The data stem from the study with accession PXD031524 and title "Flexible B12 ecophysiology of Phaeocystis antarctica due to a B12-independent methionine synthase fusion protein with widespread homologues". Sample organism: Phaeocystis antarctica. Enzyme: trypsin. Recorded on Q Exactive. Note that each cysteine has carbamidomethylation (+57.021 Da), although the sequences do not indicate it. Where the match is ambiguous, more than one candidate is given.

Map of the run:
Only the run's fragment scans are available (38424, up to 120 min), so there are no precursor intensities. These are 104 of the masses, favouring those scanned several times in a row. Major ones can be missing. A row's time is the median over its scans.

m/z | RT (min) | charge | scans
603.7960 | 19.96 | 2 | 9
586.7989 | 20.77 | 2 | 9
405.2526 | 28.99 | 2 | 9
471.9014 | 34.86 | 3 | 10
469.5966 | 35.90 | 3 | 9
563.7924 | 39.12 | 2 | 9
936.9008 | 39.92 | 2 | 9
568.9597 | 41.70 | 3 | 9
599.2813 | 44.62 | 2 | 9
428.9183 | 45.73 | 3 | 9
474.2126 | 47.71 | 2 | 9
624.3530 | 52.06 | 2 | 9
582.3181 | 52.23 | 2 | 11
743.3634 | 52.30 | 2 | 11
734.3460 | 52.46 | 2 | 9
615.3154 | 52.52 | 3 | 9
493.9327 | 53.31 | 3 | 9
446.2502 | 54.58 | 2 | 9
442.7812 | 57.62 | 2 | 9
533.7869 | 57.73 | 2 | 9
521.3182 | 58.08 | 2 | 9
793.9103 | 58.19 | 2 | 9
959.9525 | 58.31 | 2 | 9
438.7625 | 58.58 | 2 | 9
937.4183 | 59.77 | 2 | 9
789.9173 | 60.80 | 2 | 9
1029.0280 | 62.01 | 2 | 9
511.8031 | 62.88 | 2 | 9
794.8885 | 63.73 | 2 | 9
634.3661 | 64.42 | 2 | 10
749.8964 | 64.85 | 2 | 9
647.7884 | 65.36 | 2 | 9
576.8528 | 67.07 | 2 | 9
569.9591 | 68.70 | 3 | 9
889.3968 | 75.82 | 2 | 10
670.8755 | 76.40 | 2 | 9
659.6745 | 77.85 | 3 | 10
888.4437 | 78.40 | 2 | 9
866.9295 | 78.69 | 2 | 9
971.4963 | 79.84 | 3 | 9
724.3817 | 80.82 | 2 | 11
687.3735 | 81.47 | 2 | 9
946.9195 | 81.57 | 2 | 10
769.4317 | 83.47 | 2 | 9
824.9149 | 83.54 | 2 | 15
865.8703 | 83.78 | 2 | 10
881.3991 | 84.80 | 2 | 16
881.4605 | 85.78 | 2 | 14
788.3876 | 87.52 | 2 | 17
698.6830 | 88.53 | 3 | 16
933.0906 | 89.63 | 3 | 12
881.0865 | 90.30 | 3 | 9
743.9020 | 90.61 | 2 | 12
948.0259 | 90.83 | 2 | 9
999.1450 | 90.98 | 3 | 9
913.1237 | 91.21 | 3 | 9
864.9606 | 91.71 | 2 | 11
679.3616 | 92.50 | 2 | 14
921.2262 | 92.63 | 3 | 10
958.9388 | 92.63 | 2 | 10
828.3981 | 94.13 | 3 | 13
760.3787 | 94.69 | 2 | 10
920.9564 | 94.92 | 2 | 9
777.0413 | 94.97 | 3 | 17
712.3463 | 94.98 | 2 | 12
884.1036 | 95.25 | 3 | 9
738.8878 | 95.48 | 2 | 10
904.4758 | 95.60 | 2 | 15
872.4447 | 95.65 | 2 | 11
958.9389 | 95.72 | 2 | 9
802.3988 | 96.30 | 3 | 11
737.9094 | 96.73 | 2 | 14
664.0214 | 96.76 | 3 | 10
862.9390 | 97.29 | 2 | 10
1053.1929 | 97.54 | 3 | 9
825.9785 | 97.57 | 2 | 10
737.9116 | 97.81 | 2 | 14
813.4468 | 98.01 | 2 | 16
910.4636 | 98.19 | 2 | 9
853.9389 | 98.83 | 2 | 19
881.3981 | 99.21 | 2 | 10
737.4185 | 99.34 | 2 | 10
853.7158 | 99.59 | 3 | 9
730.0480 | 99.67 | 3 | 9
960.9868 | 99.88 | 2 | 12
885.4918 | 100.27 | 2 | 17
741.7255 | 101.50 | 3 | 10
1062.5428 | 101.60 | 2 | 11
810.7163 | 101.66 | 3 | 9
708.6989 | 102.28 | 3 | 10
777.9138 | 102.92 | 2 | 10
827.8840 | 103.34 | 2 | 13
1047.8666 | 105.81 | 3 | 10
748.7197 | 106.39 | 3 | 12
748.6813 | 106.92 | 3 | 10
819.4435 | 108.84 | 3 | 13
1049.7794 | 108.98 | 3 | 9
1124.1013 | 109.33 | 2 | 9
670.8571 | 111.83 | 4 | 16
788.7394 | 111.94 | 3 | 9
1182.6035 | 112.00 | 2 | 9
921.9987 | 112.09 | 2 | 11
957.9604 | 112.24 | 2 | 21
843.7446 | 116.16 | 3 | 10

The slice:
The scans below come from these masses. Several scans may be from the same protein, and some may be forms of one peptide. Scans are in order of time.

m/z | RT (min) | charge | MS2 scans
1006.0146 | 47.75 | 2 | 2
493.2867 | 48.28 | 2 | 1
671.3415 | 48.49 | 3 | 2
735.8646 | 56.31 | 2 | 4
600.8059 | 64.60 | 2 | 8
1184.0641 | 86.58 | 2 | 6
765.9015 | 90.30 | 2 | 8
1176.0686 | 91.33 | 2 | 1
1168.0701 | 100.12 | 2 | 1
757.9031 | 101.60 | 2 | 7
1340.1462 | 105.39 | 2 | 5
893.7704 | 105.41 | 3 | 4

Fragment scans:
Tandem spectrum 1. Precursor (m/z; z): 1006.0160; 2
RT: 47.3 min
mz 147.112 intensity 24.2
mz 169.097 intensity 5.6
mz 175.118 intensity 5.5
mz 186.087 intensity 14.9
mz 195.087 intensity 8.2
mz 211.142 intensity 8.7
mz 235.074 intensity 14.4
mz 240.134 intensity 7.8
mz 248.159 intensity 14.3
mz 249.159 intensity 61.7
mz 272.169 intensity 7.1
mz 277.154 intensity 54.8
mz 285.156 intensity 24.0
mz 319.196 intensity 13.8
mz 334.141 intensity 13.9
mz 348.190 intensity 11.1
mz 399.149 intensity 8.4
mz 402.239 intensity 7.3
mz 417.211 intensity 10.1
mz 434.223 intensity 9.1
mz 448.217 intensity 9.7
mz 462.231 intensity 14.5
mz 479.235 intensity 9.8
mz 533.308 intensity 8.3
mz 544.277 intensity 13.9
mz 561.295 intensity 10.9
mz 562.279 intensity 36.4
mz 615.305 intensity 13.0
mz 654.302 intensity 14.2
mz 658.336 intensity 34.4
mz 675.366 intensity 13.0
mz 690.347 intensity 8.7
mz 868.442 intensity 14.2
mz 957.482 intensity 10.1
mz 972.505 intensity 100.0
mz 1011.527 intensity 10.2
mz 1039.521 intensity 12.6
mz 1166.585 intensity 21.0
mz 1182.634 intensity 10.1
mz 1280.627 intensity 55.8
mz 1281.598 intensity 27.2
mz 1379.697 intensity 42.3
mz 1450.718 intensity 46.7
Marked peaks:
147.112: y1 +K
248.159: y2 +T
319.196: y3 +A
434.223: y4 +D
562.279: y6 +GA
675.366: y7 +L
972.505: y10 +PAE
1166.585: y12 +GH
1280.627: y13 +N
1379.697: y14 +V
690.347: y14²⁺
1450.718: y15 +A
277.154: b2 +YL
348.190: b3 +A
462.231: b4 +N
561.295: b5 +V
1039.521: b10
658.336: y7-NH3
544.277: b5-NH3
615.305: b6-NH3
249.159: a2
533.308: a5
1011.527: a10
169.097: internal PA
186.087: internal AN
195.087: internal GH
285.156: internal ANV
Candidates:
#1 YLANVAVNGHPAELGADATK [near certain]

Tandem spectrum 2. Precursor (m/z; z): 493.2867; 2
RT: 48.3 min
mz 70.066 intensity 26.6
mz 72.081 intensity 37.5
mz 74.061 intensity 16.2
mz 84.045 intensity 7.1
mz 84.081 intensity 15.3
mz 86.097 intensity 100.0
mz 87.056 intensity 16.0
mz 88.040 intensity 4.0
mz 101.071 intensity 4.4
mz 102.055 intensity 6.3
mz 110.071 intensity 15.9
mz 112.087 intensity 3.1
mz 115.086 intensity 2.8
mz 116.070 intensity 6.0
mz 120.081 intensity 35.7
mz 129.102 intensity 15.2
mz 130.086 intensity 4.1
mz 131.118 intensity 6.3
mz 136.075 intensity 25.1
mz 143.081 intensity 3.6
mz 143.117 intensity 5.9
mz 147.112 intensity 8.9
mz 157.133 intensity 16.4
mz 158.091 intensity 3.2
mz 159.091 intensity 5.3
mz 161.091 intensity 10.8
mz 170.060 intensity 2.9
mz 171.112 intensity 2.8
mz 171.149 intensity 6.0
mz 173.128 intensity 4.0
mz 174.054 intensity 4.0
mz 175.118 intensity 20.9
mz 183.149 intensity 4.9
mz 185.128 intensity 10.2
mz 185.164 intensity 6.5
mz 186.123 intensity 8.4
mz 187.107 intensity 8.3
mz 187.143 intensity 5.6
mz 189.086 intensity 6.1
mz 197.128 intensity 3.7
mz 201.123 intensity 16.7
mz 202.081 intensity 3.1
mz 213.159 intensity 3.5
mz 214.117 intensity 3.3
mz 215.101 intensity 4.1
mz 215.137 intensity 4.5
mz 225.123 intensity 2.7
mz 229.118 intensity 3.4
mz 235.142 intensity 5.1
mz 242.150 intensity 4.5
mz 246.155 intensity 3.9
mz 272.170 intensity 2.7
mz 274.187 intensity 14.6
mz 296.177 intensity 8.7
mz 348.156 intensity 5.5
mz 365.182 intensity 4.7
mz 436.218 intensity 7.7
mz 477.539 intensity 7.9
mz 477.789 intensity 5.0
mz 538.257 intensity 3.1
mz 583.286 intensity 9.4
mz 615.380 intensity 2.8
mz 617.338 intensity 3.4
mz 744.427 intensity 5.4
Marked peaks: none made
Candidates: not identified

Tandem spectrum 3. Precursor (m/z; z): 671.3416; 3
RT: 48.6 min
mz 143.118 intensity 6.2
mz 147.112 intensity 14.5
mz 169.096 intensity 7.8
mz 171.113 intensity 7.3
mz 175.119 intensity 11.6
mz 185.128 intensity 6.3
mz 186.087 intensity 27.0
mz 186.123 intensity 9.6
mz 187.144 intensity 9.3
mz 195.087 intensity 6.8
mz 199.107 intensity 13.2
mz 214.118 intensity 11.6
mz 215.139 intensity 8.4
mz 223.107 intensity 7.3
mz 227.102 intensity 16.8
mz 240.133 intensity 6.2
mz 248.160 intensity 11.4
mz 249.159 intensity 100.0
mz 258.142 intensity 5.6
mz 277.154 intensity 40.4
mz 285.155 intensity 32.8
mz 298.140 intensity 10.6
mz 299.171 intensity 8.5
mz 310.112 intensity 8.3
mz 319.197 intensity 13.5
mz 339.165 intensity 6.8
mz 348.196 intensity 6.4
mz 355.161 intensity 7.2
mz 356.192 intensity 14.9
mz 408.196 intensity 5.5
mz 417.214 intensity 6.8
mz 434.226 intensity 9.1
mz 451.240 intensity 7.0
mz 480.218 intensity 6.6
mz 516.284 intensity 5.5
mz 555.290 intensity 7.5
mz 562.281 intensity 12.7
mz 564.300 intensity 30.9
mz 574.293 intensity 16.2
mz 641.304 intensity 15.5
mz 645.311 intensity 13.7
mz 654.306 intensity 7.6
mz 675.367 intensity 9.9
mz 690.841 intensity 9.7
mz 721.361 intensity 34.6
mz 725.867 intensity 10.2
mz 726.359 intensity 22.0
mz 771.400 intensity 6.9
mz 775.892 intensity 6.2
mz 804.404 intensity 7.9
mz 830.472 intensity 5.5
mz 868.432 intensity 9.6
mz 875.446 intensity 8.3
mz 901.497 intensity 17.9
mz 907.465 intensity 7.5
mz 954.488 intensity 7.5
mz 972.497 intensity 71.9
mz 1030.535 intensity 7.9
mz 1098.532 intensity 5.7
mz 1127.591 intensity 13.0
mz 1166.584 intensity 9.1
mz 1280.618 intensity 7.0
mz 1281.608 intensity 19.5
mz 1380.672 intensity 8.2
Compared with scan 1, this peptide measures about 0.99 Da heavier. Shared peaks include scan 1's y1, y2, y3, y4, y6, y7, y10 and y12. Moved by the same mass, divided by the ion's charge: that scan's y13 to 1281.608, y14 to 1380.672, y14²⁺ to 690.841.
Marked peaks:
147.112: y1 +K
248.160: y2 +T
319.197: y3 +A
434.226: y4 +D
562.281: y6 +GA
675.367: y7 +L
804.404: y8 +E
875.446: y9 +A
972.497: y10 +P
1166.584: y12 +GH
1281.608: y13 +N[+0.9840]
641.304: y13²⁺
1380.672: y14 +V
690.841: y14²⁺
726.359: y15²⁺ +A
775.892: y16²⁺ +V
868.432: y18²⁺ +AN
277.154: b2 +YL
725.867: b14²⁺
954.488: y10-H2O
249.159: a2
143.118: internal VA-CO
169.096: internal PA
171.113: internal VA
185.128: internal LA
186.087: internal AN
186.123: internal NV-CO
195.087: internal GH
214.118: internal NV
285.155: internal ANV
298.140: internal PAE
299.171: internal LAN
310.112: internal N[+0.9840]GH
356.192: internal ANVA
Candidates:
#1 YLANVAVN[+0.9840]GHPAELGADATK [near certain]

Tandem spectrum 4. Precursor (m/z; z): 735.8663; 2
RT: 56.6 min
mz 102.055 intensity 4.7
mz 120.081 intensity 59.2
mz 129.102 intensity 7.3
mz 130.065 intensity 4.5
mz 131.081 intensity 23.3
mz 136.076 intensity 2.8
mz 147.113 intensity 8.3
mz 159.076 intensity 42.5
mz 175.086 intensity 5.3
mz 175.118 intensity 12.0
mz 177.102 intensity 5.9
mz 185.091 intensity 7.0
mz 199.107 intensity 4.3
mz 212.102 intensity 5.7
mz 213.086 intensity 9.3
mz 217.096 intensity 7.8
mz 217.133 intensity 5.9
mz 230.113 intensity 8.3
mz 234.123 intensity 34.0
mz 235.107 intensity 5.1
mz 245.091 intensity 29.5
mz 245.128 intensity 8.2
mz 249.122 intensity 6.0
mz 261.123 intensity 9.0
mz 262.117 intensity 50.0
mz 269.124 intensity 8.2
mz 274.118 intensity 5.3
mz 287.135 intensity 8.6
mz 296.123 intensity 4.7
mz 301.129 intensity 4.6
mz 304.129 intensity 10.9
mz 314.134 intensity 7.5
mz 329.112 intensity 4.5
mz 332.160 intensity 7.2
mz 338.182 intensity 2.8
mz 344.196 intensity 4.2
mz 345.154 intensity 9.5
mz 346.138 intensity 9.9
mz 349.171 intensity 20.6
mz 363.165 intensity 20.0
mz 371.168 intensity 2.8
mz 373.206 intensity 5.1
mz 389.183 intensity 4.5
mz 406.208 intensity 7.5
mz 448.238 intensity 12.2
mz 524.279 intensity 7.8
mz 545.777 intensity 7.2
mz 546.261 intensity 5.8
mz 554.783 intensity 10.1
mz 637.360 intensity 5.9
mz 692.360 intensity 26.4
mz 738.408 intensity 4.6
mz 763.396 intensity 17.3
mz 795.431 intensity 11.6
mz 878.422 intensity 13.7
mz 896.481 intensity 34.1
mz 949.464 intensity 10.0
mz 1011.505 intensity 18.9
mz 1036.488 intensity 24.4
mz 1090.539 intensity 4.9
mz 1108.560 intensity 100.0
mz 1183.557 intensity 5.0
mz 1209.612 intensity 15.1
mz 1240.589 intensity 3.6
Marked peaks:
175.118: y1 +R
338.182: y2 +Y
524.279: y4 +SV
637.360: y5 +L
738.408: y6 +T
795.431: y7 +G
896.481: y8 +T
1011.505: y9 +D
1108.560: y10 +P
554.783: y10²⁺
1209.612: y11 +T
262.117: b2 +NF
363.165: b3 +T
1090.539: y10-H2O
545.777: y10-H2O²⁺
245.091: b2-NH3
345.154: b3-H2O
346.138: b3-NH3
234.123: a2
131.081: internal TG-CO
159.076: internal TG
185.091: internal PD-CO
199.107: internal TP
213.086: internal PD
249.122: internal FT
296.123: internal TPD-H2O
314.134: internal TPD
373.206: internal TGTL
120.081: immonium F
136.076: immonium Y
Candidates:
#1 NFTPDTGTLSVYR [near certain]

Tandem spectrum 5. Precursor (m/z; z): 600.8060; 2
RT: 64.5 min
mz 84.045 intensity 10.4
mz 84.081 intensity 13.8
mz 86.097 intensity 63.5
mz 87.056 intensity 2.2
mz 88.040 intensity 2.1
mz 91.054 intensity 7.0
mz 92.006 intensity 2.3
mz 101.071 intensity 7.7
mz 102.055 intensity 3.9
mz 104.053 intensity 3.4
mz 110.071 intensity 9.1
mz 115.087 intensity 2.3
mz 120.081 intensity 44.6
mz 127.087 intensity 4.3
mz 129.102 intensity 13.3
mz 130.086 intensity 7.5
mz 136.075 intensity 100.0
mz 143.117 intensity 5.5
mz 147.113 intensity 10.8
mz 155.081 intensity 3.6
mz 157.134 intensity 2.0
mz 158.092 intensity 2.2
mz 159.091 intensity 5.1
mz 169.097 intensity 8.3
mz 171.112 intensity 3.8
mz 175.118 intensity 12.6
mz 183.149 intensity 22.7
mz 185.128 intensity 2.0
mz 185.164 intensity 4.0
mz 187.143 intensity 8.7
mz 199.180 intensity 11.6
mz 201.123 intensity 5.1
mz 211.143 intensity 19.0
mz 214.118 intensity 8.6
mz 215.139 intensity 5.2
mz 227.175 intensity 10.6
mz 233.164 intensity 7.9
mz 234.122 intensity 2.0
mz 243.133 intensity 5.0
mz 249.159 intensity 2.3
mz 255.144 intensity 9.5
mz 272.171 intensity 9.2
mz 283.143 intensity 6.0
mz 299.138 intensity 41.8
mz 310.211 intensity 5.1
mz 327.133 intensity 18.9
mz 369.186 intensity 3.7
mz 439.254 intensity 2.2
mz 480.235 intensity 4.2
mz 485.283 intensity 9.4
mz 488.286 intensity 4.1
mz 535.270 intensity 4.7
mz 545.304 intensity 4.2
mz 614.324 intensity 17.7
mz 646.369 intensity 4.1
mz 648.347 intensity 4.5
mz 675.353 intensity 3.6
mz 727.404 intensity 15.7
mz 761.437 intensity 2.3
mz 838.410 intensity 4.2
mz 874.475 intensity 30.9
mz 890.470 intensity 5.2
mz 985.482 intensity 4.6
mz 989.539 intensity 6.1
Marked peaks:
175.118: y1 +R
272.171: y2 +P
485.283: y4 +VN
614.324: y5 +E
727.404: y6 +I
874.475: y7 +F
327.133: b2 +YY
158.092: y1-NH3
255.144: y2-NH3
369.186: y3-NH3
299.138: a2
214.118: internal VN
215.139: internal IE-CO
243.133: internal IE
84.045: immonium E-H2O
86.097: immonium L/I
87.056: immonium N
102.055: immonium E
120.081: immonium F
136.075: immonium Y
Candidates:
#1 YYFIEVNPR [near certain]

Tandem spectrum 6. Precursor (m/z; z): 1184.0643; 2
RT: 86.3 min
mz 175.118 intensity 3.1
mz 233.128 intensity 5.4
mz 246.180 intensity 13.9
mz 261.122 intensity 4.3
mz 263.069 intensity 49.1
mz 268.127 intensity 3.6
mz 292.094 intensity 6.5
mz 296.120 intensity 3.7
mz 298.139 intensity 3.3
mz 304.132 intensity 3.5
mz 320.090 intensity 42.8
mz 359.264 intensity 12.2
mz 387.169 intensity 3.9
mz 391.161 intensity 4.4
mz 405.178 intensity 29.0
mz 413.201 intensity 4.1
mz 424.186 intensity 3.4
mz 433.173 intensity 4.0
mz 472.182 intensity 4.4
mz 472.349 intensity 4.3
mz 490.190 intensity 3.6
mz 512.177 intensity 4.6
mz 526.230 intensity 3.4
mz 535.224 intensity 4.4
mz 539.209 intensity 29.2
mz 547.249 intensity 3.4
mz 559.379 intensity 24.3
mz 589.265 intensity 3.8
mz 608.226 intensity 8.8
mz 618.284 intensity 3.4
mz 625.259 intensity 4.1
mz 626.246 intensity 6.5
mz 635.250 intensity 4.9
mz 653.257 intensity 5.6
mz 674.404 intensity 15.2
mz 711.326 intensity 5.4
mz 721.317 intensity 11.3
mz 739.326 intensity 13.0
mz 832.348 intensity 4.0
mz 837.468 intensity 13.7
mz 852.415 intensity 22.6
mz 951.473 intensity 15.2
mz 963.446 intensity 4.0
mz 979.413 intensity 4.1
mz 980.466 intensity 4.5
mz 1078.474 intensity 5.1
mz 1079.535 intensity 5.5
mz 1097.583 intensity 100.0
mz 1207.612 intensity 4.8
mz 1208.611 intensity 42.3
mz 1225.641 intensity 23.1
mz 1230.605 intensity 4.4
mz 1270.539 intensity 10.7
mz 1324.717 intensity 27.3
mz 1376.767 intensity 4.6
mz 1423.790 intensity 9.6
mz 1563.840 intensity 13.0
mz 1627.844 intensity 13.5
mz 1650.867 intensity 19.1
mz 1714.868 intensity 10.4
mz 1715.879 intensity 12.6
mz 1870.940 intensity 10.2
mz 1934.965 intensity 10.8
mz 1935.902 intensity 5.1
Marked peaks:
246.180: y2 +VK
359.264: y3 +L
472.349: y4 +L
559.379: y5 +S
674.404: y6 +D
837.468: y7 +Y
1097.583: y9 +PY
1225.641: y10 +Q
1324.717: y11 +V
1423.790: y12 +V
1627.844: y14 +GM[+15.9949]
1714.868: y15 +S
1934.965: y17 +GY
263.069: b2 +M[+15.9949]D
320.090: b3 +G
433.173: b4 +I
490.190: b5 +G
653.257: b6 +Y
1270.539: b12
1208.611: y10-NH3
1563.840: y14-CH4SO
1650.867: y15-CH4SO
1870.940: y17-CH4SO
472.182: b5-H2O
635.250: b6-H2O
979.413: b10-CH4SO
292.094: a3
405.178: a4
625.259: a6
233.128: internal PY-CO
261.122: internal PY
304.132: internal GM[+15.9949]V
391.161: internal SGM[+15.9949]V
424.186: internal PYY
539.209: internal PYYD
626.246: internal PYYDS
739.326: internal PYYDSL
1715.879: y15 isotope
Candidates:
#1 M[+15.9949]DGIGYSGM[+15.9949]VVQPYYDSLLVK [near certain]

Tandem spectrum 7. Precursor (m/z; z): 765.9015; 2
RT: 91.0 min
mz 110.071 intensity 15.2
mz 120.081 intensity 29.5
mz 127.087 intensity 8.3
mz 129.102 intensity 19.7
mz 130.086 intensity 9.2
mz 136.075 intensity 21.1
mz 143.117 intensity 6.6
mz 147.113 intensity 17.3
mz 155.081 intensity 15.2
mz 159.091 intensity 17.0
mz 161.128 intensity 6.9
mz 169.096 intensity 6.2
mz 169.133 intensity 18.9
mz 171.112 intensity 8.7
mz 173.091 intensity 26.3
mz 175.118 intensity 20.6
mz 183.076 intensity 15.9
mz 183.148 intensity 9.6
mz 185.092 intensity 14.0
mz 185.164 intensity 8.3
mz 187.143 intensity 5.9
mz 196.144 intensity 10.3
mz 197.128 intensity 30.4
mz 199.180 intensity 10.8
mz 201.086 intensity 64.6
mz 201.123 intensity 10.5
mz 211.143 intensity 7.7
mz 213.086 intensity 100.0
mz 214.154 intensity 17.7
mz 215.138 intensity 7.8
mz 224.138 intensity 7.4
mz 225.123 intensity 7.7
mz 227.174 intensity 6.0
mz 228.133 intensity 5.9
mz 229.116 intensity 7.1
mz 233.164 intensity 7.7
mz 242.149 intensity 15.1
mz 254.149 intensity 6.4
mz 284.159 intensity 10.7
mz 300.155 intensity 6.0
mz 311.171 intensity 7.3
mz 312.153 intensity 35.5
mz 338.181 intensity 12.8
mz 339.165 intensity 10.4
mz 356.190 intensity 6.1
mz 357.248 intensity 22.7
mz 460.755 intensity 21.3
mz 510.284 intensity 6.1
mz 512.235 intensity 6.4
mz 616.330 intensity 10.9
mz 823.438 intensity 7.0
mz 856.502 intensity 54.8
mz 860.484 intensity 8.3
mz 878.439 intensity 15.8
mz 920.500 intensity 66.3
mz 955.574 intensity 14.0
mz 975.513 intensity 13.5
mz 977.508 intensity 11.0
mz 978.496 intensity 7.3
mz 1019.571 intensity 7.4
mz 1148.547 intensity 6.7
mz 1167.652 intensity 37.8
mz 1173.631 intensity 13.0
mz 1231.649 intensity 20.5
Marked peaks:
175.118: y1 +R
920.500: y7
460.755: y7²⁺
1019.571: y8 +V
510.284: y8²⁺
1231.649: y10 +PD
616.330: y10²⁺
201.086: b2 +EA
300.155: b3 +V
512.235: b5 +PD
856.502: y7-CH4SO
955.574: y8-CH4SO
1167.652: y10-CH4SO
183.076: b2-H2O
173.091: a2
312.153: internal VPD
120.081: immonium F
Candidates:
#1 EAVPDVPFQM[+15.9949]LLR [near certain]
Likely co-fragmented peptide: QLNPVVGYWDPLK, charge 2, m/z 764.91; its peaks: y1 147.113, b2 242.149, b3 356.190, y3 357.248, y7 878.439, y8 977.508, y10 1173.631

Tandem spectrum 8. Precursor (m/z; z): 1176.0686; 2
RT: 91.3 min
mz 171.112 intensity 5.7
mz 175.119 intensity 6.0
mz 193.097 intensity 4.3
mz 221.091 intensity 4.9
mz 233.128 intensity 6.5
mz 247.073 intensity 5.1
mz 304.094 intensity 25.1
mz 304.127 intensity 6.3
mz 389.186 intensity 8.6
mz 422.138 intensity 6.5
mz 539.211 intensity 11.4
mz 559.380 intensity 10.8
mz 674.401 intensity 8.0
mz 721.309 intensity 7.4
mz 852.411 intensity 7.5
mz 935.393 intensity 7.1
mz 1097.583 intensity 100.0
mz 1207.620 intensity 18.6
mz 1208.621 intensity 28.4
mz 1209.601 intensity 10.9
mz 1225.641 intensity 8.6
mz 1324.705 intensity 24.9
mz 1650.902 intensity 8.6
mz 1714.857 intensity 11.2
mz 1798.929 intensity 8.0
Compared with scan 6, the neutral mass is about 15.99 Da lighter. The peaks in common include that scan's y5, y6, y9, y10, y11 and y15. Shifted by that mass: that scan's b2 to 247.073, b3 to 304.094.
Marked peaks:
559.380: y5
674.401: y6 +D
1097.583: y9 +PYY
1225.641: y10 +Q
1324.705: y11 +V
1714.857: y15
247.073: b2 +MD
304.094: b3 +G
1207.620: y10-H2O
1208.621: y10-NH3
171.112: internal GI
193.097: internal GY-CO
221.091: internal GY
539.211: internal PYYD
Candidates:
#1 MDGIGYSGM[+15.9949]VVQPYYDSLLVK [very likely]

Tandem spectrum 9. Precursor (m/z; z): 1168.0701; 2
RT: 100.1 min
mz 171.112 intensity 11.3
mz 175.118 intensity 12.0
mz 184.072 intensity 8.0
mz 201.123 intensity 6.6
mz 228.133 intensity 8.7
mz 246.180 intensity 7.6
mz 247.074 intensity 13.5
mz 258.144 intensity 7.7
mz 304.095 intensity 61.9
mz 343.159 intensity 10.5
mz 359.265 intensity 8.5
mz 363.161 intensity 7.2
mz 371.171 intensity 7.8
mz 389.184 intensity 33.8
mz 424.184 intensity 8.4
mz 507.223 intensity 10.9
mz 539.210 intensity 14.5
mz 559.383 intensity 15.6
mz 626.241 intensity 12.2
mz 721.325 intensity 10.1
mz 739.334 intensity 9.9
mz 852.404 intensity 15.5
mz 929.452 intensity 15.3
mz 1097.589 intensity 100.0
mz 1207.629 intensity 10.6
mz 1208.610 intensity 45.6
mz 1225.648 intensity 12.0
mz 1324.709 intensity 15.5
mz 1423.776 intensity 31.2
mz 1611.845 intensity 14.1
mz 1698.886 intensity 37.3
Against scan 8, the neutral mass is about 16.00 Da lighter. Shared peaks include that scan's b2, b3, y5, y9, y10 and y11. Shifted by that mass: scan 8's y15 to 1698.886.
Marked peaks:
246.180: y2 +VK
359.265: y3 +L
559.383: y5 +SL
1097.589: y9
1225.648: y10 +Q
1324.709: y11 +V
1423.776: y12 +V
1611.845: y14 +GM
1698.886: y15 +S
247.074: b2 +MD
304.095: b3 +G
1207.629: y10-H2O
1208.610: y10-NH3
171.112: internal GI
201.123: internal SL
228.133: internal VQ
343.159: internal DGIG
389.184: internal QPY
424.184: internal PYY
539.210: internal PYYD
626.241: internal PYYDS
739.334: internal PYYDSL
Candidates:
#1 MDGIGYSGMVVQPYYDSLLVK [near certain]

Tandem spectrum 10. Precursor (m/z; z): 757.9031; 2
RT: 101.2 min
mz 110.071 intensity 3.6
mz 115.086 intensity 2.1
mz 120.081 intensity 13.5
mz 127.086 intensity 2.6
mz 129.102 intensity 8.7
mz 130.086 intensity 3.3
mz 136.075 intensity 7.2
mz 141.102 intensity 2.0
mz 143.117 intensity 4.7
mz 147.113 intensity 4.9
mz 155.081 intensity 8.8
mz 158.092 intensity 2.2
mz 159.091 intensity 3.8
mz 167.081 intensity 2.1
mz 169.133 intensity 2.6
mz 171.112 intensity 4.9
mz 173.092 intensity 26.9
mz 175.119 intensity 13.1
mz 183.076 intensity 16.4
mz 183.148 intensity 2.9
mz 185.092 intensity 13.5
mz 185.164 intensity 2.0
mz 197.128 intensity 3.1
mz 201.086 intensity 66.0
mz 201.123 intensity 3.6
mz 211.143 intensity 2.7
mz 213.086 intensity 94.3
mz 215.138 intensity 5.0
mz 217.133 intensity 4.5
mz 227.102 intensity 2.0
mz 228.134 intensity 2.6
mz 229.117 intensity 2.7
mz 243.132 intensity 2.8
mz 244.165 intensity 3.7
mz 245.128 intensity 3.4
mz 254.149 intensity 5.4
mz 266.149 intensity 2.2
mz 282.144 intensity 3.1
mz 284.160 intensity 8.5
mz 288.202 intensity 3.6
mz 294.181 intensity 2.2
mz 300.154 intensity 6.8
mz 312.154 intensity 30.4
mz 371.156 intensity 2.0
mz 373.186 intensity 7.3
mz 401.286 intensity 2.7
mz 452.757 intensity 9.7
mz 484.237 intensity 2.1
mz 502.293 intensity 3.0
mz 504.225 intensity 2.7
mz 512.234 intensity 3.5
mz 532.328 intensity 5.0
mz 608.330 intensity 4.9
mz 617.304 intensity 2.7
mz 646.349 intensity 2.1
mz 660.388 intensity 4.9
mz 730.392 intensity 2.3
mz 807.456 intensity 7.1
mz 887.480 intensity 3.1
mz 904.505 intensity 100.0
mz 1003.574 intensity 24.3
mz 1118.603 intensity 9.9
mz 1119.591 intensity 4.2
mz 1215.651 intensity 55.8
Against scan 7, the neutral mass is about 16.00 Da lighter. Shared peaks include scan 7's b2, b3, b5 and y1. Shifted by that mass, divided by the ion's charge: that scan's y7 to 904.505, y7²⁺ to 452.757, y8 to 1003.574, y8²⁺ to 502.293, y10 to 1215.651.
Marked peaks:
175.119: y1 +R
288.202: y2 +L
401.286: y3 +L
532.328: y4 +M
660.388: y5 +Q
807.456: y6 +F
904.505: y7 +P
452.757: y7²⁺
1003.574: y8 +V
502.293: y8²⁺
1118.603: y9 +D
1215.651: y10 +P
608.330: y10²⁺
201.086: b2 +EA
300.154: b3 +V
512.234: b5 +PD
158.092: y1-NH3
887.480: y7-NH3
183.076: b2-H2O
282.144: b3-H2O
173.092: a2
484.237: a5
143.117: internal AV-CO
169.133: internal VP-CO
171.112: internal AV
185.092: internal PD-CO
197.128: internal VP
213.086: internal PD
217.133: internal PF-CO
245.128: internal PF
312.154: internal VPD
373.186: internal PFQ
504.225: internal PFQM
730.392: internal PFQMLL
120.081: immonium F
Candidates:
#1 EAVPDVPFQMLLR [near certain]

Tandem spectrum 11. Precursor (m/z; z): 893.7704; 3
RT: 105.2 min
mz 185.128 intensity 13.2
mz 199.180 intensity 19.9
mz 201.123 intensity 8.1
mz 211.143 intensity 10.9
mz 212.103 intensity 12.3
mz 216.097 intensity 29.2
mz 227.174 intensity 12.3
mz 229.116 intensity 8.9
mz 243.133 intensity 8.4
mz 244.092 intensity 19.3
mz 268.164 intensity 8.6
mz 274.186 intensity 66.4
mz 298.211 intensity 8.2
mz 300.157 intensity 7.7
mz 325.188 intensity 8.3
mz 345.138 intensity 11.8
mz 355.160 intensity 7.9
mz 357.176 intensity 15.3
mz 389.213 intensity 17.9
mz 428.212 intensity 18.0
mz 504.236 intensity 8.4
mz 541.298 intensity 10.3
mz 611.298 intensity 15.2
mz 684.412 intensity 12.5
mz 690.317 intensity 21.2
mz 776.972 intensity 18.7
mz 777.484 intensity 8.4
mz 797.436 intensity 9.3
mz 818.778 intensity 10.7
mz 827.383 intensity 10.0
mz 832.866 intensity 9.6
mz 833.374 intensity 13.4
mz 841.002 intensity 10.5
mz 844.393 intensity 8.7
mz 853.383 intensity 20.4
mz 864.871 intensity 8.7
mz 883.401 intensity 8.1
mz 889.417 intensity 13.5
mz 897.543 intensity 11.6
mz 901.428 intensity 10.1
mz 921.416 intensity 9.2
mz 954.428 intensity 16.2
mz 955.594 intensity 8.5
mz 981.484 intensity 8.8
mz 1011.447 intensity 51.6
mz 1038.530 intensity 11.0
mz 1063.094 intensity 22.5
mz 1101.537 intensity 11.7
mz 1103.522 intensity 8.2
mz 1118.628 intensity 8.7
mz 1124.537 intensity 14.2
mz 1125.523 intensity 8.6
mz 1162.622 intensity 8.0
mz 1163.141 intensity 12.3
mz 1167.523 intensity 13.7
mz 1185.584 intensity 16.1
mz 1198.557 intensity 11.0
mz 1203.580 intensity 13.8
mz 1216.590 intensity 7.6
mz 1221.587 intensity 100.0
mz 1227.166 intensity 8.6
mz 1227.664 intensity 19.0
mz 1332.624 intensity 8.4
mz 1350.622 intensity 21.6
Marked peaks:
274.186: y2 +VR
389.213: y3 +D
504.236: y4 +D
690.317: y5 +W
853.383: y6 +Y
954.428: y7 +T
1011.447: y8 +G
1124.537: y9 +L
1221.587: y10 +P
611.298: y10²⁺
1350.622: y11 +E
216.097: b2 +NT
345.138: b3 +E
844.393: b8
901.428: b9 +G
1203.580: y10-H2O
1332.624: y11-H2O
827.383: b8-NH3
883.401: b9-H2O
1198.557: b12-H2O
201.123: internal SI
211.143: internal PL
229.116: internal LD
243.133: internal EL
268.164: internal PLG
Candidates:
#1 NTELDTGLGLDSIEPLGTYWDDVR [very likely]

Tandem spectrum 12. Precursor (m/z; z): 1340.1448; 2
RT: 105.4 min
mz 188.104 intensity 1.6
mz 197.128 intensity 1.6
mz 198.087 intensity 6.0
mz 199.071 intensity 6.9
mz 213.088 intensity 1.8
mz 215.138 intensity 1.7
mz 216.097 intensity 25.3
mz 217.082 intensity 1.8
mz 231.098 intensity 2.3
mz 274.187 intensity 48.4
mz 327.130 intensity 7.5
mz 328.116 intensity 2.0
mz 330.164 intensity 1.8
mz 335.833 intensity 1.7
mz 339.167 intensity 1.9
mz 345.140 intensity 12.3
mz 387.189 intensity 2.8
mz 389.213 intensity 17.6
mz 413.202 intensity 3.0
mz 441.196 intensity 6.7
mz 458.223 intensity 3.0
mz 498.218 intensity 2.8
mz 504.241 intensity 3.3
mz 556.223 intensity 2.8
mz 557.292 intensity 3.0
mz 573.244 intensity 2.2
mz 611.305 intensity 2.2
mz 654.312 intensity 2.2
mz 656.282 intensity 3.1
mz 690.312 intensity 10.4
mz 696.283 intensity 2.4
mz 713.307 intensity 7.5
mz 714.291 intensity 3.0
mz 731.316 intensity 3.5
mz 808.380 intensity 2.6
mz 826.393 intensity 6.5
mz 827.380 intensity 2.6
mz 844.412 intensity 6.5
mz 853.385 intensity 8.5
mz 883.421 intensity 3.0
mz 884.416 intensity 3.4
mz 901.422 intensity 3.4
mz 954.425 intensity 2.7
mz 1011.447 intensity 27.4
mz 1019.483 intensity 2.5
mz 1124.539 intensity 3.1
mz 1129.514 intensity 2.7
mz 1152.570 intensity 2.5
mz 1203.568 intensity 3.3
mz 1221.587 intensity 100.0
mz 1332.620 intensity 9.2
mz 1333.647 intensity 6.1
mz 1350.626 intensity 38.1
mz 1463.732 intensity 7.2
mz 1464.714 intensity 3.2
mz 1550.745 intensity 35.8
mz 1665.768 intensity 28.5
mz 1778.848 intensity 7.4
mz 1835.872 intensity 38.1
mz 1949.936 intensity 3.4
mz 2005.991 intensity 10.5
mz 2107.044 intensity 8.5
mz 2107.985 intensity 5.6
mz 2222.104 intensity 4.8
The same neutral mass as scan 11, in a different charge state and at about the same time. The peaks in common include that scan's y4, y5, y6, y7, y8, y9, y10 and y11.
Marked peaks:
274.187: y2 +VR
389.213: y3 +D
504.241: y4 +D
690.312: y5 +W
853.385: y6 +Y
954.425: y7 +T
1011.447: y8 +G
1124.539: y9 +L
1221.587: y10 +P
1350.626: y11 +E
1463.732: y12 +I
1550.745: y13 +S
1665.768: y14 +D
1778.848: y15 +L
1835.872: y16 +G
2005.991: y18 +GL
2107.044: y19 +T
216.097: b2 +NT
345.140: b3 +E
458.223: b4 +L
573.244: b5 +D
731.316: b7 +TG
844.412: b8 +L
901.422: b9 +G
1203.568: y10-H2O
1332.620: y11-H2O
198.087: b2-H2O
199.071: b2-NH3
327.130: b3-H2O
328.116: b3-NH3
441.196: b4-NH3
556.223: b5-NH3
656.282: b6-H2O
713.307: b7-H2O
714.291: b7-NH3
826.393: b8-H2O
827.380: b8-NH3
883.421: b9-H2O
188.104: a2
213.088: internal TE-H2O
217.082: internal DT
231.098: internal TE
330.164: internal LDT
387.189: internal LDTG
Candidates:
#1 NTELDTGLGLDSIEPLGTYWDDVR [near certain]

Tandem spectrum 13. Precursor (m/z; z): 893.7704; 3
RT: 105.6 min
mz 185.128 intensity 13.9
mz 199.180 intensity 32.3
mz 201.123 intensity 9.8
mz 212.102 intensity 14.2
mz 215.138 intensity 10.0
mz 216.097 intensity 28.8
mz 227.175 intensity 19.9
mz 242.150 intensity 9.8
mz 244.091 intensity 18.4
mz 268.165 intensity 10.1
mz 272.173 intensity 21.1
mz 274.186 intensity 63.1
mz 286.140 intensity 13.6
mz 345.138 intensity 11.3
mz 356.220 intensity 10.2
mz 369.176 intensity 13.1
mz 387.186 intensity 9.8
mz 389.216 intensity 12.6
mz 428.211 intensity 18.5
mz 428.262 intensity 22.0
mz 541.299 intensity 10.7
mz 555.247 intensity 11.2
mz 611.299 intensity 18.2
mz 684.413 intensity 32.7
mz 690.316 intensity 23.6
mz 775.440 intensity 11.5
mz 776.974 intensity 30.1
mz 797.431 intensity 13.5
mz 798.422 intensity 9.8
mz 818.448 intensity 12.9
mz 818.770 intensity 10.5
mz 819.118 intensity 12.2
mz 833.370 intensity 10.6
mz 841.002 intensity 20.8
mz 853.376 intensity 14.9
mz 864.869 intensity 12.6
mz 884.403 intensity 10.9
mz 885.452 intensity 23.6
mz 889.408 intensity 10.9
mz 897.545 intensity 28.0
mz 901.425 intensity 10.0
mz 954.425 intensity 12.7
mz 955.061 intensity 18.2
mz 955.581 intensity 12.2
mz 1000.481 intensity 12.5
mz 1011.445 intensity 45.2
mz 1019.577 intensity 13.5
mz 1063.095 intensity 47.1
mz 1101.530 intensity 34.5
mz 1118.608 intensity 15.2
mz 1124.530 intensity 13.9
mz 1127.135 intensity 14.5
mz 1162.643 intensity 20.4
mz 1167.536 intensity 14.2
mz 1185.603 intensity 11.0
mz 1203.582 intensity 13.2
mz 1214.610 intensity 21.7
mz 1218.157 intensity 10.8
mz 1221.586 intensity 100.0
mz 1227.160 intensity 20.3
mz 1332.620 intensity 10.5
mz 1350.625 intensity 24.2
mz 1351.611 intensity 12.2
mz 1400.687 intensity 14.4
The same precursor as scan 11 and at about the same time. Recurring here: scan 11's y5, y6, y7, y8, y9, y10, y10²⁺ and y11.
Marked peaks:
274.186: y2 +VR
389.216: y3 +D
690.316: y5 +WD
853.376: y6 +Y
954.425: y7 +T
1011.445: y8 +G
1124.530: y9 +L
1221.586: y10 +P
611.299: y10²⁺
1350.625: y11 +E
216.097: b2 +NT
345.138: b3 +E
901.425: b9
1203.582: y10-H2O
1332.620: y11-H2O
555.247: b5-H2O
884.403: b9-NH3
268.165: internal PLG
286.140: internal GLD
387.186: internal LDTG
Candidates:
#1 NTELDTGLGLDSIEPLGTYWDDVR [very likely]

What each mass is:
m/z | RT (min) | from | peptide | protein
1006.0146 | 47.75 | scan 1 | YLANVAVNGHPAELGADATK | Pyruvate carboxylase (A0A7S0HFK9)
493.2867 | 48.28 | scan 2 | unassigned | -
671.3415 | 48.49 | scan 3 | YLANVAVN[+0.9840]GHPAELGADATK | Pyruvate carboxylase (A0A7S0HFK9)
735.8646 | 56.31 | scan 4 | NFTPDTGTLSVYR | Pyruvate carboxylase (A0A7S0HFK9)
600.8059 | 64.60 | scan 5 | YYFIEVNPR | Pyruvate carboxylase (A0A7S0HFK9)
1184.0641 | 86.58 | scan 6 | M[+15.9949]DGIGYSGM[+15.9949]VVQPYYDSLLVK | Pyruvate carboxylase (A0A7S0HFK9)
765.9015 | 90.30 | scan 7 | EAVPDVPFQM[+15.9949]LLR | Pyruvate carboxylase (A0A7S0HFK9)
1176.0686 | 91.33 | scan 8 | MDGIGYSGM[+15.9949]VVQPYYDSLLVK | Pyruvate carboxylase (A0A7S0HFK9)
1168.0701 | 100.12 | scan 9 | MDGIGYSGMVVQPYYDSLLVK | Pyruvate carboxylase (A0A7S0HFK9)
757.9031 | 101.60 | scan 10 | EAVPDVPFQMLLR | Pyruvate carboxylase (A0A7S0HFK9)
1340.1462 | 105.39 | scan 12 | NTELDTGLGLDSIEPLGTYWDDVR | Pyruvate carboxylase (A0A7S0HFK9)
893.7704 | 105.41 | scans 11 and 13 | NTELDTGLGLDSIEPLGTYWDDVR | Pyruvate carboxylase (A0A7S0HFK9)

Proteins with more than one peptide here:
- Scans 1, 3, 4, 5, 6, 7, 8, 9, 10, 11, 12 and 13: 6 peptides of Pyruvate carboxylase (PANT1444_LOCUS3709, A0A7S0HFK9). These scans cover residues 319-327, 385-397, 406-426, 515-534, 654-666 and 841-864 of its 1209 residues.